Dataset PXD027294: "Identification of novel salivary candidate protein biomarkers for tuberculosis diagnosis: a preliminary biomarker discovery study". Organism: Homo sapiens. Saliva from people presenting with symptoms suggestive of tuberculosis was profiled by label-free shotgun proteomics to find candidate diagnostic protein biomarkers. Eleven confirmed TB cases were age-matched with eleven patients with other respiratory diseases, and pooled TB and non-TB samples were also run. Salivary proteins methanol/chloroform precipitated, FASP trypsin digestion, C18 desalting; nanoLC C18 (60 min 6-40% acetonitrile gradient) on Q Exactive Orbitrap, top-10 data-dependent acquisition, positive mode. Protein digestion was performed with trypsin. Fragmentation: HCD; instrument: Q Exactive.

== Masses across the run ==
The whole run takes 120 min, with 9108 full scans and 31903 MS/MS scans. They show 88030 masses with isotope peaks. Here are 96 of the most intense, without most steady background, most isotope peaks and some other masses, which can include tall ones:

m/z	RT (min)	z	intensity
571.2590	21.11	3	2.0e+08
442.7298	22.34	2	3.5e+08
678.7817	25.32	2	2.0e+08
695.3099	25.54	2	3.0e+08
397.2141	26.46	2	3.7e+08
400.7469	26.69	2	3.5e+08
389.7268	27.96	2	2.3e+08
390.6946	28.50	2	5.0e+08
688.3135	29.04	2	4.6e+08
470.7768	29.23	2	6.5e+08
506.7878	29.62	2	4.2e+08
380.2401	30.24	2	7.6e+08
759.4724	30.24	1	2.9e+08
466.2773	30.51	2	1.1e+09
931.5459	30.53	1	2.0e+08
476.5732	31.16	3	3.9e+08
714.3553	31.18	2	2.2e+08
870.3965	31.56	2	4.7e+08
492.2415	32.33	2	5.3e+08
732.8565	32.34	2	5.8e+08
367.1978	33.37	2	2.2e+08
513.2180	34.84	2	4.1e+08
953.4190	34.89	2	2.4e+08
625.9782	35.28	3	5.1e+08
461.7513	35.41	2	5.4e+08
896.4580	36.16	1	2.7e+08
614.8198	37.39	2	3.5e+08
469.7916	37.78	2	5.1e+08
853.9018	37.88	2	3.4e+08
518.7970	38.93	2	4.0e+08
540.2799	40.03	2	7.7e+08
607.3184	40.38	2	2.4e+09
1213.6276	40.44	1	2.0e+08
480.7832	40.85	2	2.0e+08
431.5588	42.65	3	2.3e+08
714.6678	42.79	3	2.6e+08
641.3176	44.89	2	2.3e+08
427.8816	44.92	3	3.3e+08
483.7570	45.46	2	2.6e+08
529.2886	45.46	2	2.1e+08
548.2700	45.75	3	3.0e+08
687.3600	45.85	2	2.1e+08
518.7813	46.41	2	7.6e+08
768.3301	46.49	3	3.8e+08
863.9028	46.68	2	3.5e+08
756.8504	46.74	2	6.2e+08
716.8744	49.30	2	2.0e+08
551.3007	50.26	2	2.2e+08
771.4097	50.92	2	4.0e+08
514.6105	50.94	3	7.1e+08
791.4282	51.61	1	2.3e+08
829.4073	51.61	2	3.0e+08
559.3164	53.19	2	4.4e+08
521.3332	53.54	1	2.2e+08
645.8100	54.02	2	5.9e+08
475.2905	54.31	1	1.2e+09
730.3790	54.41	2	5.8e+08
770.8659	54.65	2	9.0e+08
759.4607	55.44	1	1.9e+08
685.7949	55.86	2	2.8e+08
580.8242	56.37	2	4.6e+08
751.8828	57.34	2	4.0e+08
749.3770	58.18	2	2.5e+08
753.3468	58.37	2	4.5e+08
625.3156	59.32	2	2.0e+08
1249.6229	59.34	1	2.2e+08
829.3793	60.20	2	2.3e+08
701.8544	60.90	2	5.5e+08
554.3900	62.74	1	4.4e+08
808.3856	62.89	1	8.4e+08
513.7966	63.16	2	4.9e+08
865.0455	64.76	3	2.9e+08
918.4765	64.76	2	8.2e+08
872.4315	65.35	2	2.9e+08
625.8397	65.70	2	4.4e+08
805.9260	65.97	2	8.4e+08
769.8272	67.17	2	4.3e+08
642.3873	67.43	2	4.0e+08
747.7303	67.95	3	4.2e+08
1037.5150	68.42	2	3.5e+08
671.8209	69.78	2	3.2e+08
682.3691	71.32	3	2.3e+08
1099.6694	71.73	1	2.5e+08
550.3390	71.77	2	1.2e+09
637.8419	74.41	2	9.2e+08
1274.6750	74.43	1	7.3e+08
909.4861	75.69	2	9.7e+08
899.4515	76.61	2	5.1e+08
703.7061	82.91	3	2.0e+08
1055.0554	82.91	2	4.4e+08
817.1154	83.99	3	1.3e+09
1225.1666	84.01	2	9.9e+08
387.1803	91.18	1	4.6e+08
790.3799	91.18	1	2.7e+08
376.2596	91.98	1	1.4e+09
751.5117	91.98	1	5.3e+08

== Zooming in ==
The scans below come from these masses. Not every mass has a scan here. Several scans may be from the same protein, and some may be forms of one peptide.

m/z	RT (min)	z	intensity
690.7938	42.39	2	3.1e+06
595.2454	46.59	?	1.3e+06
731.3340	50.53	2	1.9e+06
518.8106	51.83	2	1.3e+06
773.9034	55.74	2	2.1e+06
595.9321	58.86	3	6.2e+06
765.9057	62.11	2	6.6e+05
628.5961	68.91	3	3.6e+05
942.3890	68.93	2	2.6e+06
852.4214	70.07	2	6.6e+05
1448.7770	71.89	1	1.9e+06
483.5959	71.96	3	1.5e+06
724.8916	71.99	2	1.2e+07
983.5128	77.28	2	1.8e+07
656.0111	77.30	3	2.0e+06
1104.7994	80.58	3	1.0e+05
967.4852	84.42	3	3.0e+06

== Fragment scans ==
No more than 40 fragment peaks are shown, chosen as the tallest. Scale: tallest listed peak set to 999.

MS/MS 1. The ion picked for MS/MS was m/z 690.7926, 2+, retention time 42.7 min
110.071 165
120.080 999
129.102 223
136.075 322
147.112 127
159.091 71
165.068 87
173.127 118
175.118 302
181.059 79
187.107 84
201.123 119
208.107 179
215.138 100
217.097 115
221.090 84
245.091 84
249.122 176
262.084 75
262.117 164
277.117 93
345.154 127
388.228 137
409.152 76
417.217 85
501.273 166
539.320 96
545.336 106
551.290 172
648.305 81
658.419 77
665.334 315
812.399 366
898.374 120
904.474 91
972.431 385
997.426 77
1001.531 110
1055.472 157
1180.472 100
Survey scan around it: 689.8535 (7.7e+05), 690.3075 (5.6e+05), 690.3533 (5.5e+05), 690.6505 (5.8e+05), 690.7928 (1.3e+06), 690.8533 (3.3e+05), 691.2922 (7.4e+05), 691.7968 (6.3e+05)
Fragment ions:
  120.080 imm(F)
  136.075 imm(Y)
  175.118 y1
  245.091 b2-NH3
  262.084 int. NM(ox)
  262.117 b2
  345.154 b3-CH4SO
  388.228 y3
  409.152 b3
  551.290 y4
  648.305 y5-NH3
  665.334 y5
  812.399 y6
  972.431 y7
  1055.472 y8-CH4SO
Call: FNM(ox)C(cam)FNYNVR (high)
Source protein: Mucin-5B (MUC5B, Q9HC84)

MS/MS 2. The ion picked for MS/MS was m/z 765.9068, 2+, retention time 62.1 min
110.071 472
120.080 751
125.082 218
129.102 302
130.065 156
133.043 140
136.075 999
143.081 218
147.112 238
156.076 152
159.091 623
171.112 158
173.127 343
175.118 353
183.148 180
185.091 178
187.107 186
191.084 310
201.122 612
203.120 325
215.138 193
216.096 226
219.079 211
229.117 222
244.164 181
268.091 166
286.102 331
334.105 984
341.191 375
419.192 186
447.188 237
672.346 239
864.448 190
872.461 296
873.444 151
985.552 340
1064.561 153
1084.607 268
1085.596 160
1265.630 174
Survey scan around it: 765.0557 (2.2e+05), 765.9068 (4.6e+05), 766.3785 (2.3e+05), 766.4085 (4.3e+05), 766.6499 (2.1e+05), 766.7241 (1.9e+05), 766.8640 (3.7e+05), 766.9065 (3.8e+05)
Fragment ions:
  110.071 imm(H)
  129.102 y1-H2O
  147.112 y1
  187.107 y2-NH3
  191.084 a2
  219.079 b2
  334.105 b3
  341.191 y3
  419.192 a4
  447.188 b4
  672.346 y6
  872.461 y8
  985.552 y9
  1084.607 y10
Call: SMDIVLTVTMVHGK (high)
Source protein: Mucin-5B (MUC5B, Q9HC84)

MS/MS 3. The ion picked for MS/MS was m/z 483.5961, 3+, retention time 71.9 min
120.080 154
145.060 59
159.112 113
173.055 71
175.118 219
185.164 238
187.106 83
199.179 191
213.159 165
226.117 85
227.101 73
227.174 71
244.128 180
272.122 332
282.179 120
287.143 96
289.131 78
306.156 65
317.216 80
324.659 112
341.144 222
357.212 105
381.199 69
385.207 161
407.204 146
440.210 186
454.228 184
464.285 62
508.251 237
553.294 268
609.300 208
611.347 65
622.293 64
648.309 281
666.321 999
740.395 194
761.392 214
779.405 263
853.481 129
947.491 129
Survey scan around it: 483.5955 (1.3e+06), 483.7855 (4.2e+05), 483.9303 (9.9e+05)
Fragment ions:
  145.060 a2
  159.112 int. VS-CO
  173.055 b2
  175.118 y1
  185.164 int. VL-CO
  187.106 int. VS
  213.159 int. VL
  244.128 a3
  272.122 b3
  289.131 y2-NH3
  306.156 y2
  324.659 y6-H2O++
  357.212 a4
  381.199 y7-H2O++
  385.207 b4
  407.204 y3
  508.251 y4
  553.294 b6-H2O
  609.300 y5
  648.309 y6-H2O
  666.321 y6
  761.392 y7-H2O
  779.405 y7
  947.491 y9-H2O
Call: N(deam)GVLVSVLGTTTMR (high)
Source protein: Mucin-5B (MUC5B, Q9HC84)

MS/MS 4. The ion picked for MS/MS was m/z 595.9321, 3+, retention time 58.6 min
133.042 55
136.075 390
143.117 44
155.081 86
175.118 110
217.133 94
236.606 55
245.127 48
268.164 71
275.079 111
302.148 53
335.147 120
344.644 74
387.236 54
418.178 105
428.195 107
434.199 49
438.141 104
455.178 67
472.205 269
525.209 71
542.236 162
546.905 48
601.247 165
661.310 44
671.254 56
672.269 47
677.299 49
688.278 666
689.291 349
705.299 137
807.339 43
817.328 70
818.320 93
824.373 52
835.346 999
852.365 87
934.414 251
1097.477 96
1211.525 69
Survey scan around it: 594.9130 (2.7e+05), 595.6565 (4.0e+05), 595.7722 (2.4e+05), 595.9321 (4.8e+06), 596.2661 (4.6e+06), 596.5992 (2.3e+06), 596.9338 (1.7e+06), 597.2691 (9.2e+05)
Fragment ions:
  133.042 imm(C(cam))
  136.075 imm(Y)
  155.081 int. PG
  175.118 y1
  217.133 a2
  236.606 y3++
  245.127 b2
  268.164 int. PGL
  275.079 int. C(cam)N
  302.148 b3
  335.147 y2
  344.644 y5++
  418.178 y6++
  428.195 int. PGLC(cam)
  438.141 int. C(cam)NY
  455.178 y3-NH3
  472.205 y3
  542.236 int. PGLC(cam)N
  546.905 y13+++
  601.247 y4
  671.254 y5-NH3
  688.278 y5
  705.299 int. PGLC(cam)NY
  818.320 y6-NH3
  824.373 a7
  835.346 y6
  852.365 b7
  934.414 y7
  1097.477 y8
  1211.525 y9
Call: FPGLC(cam)NYVFSEHC(cam)R (high)
Source protein: Mucin-5B (MUC5B, Q9HC84)

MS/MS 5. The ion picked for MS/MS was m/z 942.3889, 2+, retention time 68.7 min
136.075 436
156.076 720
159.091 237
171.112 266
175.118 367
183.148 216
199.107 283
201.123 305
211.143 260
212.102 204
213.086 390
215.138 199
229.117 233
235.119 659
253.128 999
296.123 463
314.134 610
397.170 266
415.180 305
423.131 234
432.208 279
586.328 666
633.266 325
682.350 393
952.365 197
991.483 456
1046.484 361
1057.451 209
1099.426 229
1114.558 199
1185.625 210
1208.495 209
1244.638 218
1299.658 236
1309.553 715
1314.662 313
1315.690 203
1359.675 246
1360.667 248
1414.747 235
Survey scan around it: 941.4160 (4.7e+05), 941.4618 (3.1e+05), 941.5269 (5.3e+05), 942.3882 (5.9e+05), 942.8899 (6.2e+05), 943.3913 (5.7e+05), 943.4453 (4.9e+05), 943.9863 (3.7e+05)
Fragment ions:
  136.075 imm(Y)
  156.076 y1
  171.112 a2
  199.107 b2
  235.119 y2-H2O
  253.128 y2
  296.123 b3-H2O
  314.134 b3
  397.170 b4-H2O
  415.180 b4
  423.131 int. FC(cam)D
  633.266 int. PLFC(cam)D
  952.365 y7
  1099.426 y8
  1309.553 y10
Call: TPDTC(cam)PLFC(cam)DFYNPH (high)
Source protein: Mucin-5B (MUC5B, Q9HC84)

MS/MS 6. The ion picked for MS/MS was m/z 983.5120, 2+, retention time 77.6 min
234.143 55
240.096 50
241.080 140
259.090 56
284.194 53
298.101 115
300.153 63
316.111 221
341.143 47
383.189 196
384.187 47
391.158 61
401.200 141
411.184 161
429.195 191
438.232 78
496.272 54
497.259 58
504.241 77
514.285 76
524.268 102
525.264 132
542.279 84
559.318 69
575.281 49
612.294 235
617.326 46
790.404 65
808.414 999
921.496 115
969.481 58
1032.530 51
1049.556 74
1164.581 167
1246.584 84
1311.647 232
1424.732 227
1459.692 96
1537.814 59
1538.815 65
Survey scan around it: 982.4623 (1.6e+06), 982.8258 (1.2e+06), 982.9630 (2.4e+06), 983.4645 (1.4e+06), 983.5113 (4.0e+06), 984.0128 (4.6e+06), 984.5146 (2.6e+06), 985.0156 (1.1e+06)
Fragment ions:
  234.143 y2
  241.080 b2-H2O
  259.090 b2
  284.194 int. GLI
  298.101 b3-H2O
  300.153 int. EGL
  316.111 b3
  391.158 int. FDQ
  401.200 a4
  411.184 b4-H2O
  429.195 b4
  438.232 y4
  504.241 int. LFDQ
  514.285 a5
  524.268 b5-H2O
  525.264 y5
  542.279 b5
  575.281 int. PVSSGF
  612.294 y6
  790.404 y8-H2O
  808.414 y8
  921.496 y9
  1032.530 y10-NH3
  1049.556 y10
  1164.581 y11
  1311.647 y12
  1424.732 y13
  1537.814 y14
  1538.815 y14 isotope
Call: EEGLILFDQIPVSSGFSK (high)
Source protein: Mucin-5B (MUC5B, Q9HC84)

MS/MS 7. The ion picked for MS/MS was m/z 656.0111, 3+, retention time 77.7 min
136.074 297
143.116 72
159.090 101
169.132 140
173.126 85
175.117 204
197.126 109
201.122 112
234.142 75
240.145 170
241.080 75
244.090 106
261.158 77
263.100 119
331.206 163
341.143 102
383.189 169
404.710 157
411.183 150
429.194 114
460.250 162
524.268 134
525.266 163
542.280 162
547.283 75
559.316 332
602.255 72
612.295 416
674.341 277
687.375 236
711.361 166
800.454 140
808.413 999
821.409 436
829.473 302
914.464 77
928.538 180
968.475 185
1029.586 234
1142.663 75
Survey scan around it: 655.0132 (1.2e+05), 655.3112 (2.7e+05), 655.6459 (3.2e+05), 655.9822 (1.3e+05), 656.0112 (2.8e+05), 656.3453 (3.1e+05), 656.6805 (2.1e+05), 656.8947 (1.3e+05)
The same neutral mass as scan 6, in a different charge state and at about the same time. The peaks in common include that scan's b4, b5, y2, y5, y6 and y8.
Fragment ions:
  234.142 y2
  241.080 b2-H2O
  404.710 y8++
  411.183 b4-H2O
  429.194 b4
  524.268 b5-H2O
  525.266 y5
  542.280 b5
  612.295 y6
  711.361 y7
  808.413 y8
Call: EEGLILFDQIPVSSGFSK (fairly high)
Source protein: Mucin-5B (MUC5B, Q9HC84)

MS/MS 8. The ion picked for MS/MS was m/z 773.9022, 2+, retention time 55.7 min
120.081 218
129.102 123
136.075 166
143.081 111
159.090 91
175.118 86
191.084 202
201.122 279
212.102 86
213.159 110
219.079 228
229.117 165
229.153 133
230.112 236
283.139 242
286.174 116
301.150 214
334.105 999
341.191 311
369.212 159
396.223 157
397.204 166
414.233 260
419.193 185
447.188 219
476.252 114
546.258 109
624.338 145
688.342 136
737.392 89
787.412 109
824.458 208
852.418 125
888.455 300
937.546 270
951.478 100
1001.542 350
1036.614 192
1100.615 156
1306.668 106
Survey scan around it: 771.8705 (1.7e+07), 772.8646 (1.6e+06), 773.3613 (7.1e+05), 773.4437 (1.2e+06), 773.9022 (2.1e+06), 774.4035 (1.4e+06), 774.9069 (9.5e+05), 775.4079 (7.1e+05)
Relative to scan 2, the neutral mass is about 15.99 Da heavier. Recurring here: that scan's b2, b3, b4 and y3. Moved by the same mass: scan 2's y6 to 688.342, y8 to 888.455, y9 to 1001.542, y10 to 1100.615.
Fragment ions:
  129.102 y1-H2O
  191.084 a2
  201.122 int. TV
  213.159 int. IV
  219.079 b2
  229.117 int. DI
  334.105 b3
  341.191 y3
  419.193 a4
  447.188 b4
  546.258 b5
  688.342 y6
  787.412 y7
  824.458 y8-CH4SO
  888.455 y8
  937.546 y9-CH4SO
  1001.542 y9
  1036.614 y10-CH4SO
  1100.615 y10
Call: SMDIVLTVTM(ox)VHGK (high)
Source protein: Mucin-5B (MUC5B, Q9HC84)

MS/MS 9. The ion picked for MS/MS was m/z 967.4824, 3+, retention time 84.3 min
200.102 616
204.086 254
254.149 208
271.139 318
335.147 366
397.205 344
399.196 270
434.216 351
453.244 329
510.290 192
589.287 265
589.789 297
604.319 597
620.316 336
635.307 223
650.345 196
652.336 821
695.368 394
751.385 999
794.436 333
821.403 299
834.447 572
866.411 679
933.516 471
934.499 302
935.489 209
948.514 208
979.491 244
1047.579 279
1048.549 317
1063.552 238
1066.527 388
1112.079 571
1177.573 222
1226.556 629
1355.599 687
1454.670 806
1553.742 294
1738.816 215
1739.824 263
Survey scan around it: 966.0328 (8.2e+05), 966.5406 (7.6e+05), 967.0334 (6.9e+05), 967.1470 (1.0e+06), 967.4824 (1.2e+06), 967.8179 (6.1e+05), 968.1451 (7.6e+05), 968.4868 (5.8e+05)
Fragment ions:
  200.102 b2
  254.149 int. PGV
  271.139 b3
  335.147 y2
  397.205 int. PLGE
  399.196 b4
  434.216 y3
  510.290 int. PLGEL
  604.319 y5
  635.307 b7-NH3
  652.336 b7
  751.385 y6
  866.411 y7
  979.491 y8
  1066.527 y9
  1226.556 y10
  1355.599 y11
  1454.670 y12
  1553.742 y13
  1738.816 y15
  1739.824 y15 isotope
Call: AQAQPGVPLGELGQVVEC(cam)SLDFGLVC(cam)R selected as M+1 (fairly high)
Source protein: Mucin-5B (MUC5B, Q9HC84)

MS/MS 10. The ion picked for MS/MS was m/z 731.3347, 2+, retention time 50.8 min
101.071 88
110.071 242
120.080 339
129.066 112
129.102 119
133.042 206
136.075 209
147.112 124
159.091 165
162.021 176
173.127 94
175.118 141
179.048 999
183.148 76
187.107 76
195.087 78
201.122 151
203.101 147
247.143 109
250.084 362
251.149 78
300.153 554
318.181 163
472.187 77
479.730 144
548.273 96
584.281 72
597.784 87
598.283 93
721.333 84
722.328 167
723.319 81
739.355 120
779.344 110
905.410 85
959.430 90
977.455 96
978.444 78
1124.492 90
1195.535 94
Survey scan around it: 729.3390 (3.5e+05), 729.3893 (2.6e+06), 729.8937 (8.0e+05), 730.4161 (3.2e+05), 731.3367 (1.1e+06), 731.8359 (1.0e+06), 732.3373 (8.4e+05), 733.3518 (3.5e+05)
Fragment ions:
  101.071 a1
  110.071 imm(H)
  120.080 imm(F)
  133.042 imm(C(cam))
  173.127 int. SI-CO
  179.048 y1
  195.087 int. HG
  201.122 int. SI
  250.084 y2
  251.149 int. LH
  472.187 b4-NH3
  584.281 b5-H2O
  597.784 b11-H2O++
  598.283 b11-NH3++
  721.333 b6-H2O
  722.328 precursor-H2O++
  723.319 y7
  739.355 b6
  779.344 b7-NH3
  977.455 b9-NH3
  1195.535 b11-NH3
Call: QC(cam)SILHGPTFAAC(cam) (medium)
Source protein: Mucin-5B (MUC5B, Q9HC84) (or a close relative), if the peptide is right

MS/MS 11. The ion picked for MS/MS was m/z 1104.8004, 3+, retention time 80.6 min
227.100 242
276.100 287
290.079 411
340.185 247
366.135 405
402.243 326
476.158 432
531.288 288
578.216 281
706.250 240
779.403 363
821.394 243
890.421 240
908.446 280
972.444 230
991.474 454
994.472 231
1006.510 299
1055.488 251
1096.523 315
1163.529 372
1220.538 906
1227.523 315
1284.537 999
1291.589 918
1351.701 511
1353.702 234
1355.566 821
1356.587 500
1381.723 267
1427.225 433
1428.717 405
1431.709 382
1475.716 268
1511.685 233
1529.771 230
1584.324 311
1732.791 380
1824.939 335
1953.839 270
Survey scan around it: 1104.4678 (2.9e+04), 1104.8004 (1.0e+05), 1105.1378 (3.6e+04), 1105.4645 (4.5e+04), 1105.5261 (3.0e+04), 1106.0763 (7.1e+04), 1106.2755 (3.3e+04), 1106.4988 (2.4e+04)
Fragment ions:
  290.079 b2
  402.243 y3
  476.158 b3
  531.288 y4
  706.250 b5
  779.403 y6
  890.421 y7-H2O
  908.446 y7
  972.444 y18++
  1055.488 y8
  1163.529 y10-CH4SO
  1227.523 y10
  1284.537 y11
  1291.589 y12-CH4SO
  1355.566 y12
  1511.685 y14
Call: C(cam)EWTEWFDVDFPTSGVAGGDM(ox)ETFENIR selected as M+1 (fairly high)
Source protein: Mucin-5B (MUC5B, Q9HC84)

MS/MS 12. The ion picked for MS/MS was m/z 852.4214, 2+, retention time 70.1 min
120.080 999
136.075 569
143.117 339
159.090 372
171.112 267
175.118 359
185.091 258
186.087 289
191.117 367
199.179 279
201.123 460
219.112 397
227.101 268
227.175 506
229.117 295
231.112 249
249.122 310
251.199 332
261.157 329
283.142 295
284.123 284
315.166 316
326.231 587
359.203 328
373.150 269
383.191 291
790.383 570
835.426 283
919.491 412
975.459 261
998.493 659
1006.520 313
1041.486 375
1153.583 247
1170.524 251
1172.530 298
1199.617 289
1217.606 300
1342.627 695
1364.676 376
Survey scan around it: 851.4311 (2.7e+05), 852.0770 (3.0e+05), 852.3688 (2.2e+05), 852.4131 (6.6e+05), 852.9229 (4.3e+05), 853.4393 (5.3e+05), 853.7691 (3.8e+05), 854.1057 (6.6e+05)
Fragment ions:
  120.080 imm(F)
  136.075 imm(Y)
  191.117 a2
  219.112 b2
  261.157 y2
  284.123 int. PGE
  383.191 int. PGEV
  919.491 y8
  1006.520 y9
  1153.583 y10
Call: AFGQFFSPGEVIYNK (fairly high)
Source protein: Mucin-5B (MUC5B, Q9HC84)

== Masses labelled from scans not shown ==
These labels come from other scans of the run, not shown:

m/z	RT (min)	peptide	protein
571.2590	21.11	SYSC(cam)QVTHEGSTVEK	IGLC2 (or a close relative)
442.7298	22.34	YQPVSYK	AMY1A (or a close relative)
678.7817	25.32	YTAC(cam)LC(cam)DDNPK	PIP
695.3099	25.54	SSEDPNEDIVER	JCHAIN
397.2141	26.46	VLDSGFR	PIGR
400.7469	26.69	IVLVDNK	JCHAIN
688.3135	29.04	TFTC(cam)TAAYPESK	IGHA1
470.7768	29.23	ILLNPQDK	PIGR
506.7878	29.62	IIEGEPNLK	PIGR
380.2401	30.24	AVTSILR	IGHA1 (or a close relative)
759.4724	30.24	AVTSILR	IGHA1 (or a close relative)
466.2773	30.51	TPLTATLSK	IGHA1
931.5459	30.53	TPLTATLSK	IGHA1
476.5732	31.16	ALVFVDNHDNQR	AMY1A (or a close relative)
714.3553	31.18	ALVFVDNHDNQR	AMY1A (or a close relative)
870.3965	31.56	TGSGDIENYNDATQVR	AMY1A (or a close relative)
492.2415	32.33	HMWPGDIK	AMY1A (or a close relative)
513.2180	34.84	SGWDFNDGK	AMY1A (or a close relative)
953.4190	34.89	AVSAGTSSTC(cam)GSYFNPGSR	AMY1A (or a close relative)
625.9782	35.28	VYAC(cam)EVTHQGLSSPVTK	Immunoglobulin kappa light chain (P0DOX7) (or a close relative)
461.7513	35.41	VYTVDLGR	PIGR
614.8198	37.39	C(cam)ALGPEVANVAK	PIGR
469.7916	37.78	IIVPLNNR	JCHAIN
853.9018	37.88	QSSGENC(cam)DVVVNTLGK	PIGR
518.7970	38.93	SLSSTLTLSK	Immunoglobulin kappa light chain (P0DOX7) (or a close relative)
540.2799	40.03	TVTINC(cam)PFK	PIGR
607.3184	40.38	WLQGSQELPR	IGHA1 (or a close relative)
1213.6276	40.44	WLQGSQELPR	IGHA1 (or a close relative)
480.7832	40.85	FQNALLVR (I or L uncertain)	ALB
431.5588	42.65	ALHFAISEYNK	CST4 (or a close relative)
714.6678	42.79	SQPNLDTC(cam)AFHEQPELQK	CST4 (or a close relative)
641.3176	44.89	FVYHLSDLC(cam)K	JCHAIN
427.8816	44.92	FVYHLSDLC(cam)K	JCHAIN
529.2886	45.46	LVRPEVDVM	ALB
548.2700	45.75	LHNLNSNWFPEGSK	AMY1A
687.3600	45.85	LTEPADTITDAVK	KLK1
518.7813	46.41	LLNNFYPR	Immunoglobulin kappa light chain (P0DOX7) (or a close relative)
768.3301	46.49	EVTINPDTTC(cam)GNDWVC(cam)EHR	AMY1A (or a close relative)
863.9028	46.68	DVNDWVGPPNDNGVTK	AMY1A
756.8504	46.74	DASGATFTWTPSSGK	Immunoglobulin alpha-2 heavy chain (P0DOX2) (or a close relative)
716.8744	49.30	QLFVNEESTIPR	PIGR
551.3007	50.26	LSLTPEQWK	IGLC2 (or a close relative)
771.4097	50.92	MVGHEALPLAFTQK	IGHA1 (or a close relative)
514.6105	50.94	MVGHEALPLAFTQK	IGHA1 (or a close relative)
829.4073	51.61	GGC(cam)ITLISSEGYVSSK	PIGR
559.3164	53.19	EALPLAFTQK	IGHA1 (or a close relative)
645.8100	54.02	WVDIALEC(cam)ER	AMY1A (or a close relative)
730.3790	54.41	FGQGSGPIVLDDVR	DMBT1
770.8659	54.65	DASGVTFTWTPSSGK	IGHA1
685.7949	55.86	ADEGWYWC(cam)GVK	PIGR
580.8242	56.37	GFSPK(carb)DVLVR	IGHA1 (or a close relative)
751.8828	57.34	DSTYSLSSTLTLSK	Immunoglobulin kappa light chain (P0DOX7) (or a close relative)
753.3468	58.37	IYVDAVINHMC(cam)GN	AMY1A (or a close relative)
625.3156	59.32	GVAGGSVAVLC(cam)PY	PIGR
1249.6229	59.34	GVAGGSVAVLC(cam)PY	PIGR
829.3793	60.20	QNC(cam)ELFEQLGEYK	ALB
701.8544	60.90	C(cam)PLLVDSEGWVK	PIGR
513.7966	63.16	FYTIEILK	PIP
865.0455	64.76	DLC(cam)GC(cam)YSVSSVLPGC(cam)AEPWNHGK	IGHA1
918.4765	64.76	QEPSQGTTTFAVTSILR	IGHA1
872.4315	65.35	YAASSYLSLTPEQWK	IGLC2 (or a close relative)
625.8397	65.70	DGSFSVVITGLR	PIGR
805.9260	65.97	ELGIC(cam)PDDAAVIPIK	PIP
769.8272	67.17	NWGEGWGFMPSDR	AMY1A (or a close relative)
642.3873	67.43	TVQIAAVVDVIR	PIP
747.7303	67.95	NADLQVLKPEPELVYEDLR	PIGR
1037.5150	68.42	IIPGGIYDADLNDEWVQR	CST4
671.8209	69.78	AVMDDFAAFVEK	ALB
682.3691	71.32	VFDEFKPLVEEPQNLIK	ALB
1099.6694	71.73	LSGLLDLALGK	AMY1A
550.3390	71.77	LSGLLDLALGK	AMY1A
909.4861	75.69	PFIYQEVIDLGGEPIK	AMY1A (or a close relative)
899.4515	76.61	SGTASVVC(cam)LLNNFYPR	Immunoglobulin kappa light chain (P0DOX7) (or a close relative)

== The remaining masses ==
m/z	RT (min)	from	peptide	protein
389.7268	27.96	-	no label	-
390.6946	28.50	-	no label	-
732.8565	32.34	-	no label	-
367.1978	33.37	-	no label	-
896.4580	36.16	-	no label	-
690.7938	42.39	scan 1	FNM(ox)C(cam)FNYNVR	MUC5B
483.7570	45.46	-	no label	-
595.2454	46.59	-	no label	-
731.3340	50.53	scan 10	QC(cam)SILHGPTFAAC(cam) (uncertain)	MUC5B (or a close relative), if the peptide is right
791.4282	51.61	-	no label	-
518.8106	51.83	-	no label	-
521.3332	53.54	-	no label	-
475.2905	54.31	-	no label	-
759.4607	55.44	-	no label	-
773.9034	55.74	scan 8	SMDIVLTVTM(ox)VHGK	MUC5B
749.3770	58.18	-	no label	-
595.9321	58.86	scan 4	FPGLC(cam)NYVFSEHC(cam)R	MUC5B
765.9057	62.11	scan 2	SMDIVLTVTMVHGK	MUC5B
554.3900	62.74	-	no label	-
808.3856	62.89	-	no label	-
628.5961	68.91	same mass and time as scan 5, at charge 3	TPDTC(cam)PLFC(cam)DFYNPH	MUC5B
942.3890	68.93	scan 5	TPDTC(cam)PLFC(cam)DFYNPH	MUC5B
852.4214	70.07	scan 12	AFGQFFSPGEVIYNK	MUC5B
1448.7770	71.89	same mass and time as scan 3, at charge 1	N(deam)GVLVSVLGTTTMR	MUC5B
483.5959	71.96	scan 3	N(deam)GVLVSVLGTTTMR	MUC5B
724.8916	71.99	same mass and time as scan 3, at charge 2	N(deam)GVLVSVLGTTTMR	MUC5B
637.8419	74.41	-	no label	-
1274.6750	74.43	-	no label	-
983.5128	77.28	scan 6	EEGLILFDQIPVSSGFSK	MUC5B
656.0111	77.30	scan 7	EEGLILFDQIPVSSGFSK	MUC5B
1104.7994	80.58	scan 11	C(cam)EWTEWFDVDFPTSGVAGGDM(ox)ETFENIR selected as M+1	MUC5B
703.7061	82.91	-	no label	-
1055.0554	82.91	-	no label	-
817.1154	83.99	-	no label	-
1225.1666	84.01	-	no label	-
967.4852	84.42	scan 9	AQAQPGVPLGELGQVVEC(cam)SLDFGLVC(cam)R selected as M+1	MUC5B
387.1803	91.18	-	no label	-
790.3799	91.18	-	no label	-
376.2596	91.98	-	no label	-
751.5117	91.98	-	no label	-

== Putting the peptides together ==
- Scans 1, 2, 3, 4, 5, 6, 7, 8, 9, 11 and 12: 9 peptides of Mucin-5B (MUC5B, Q9HC84). These scans cover residues 95-108, 1147-1161, 1788-1815, 1866-1875, 4176-4202, 4947-4961 and 5142-5187 of its 5762 residues. Scan 10 may belong here too.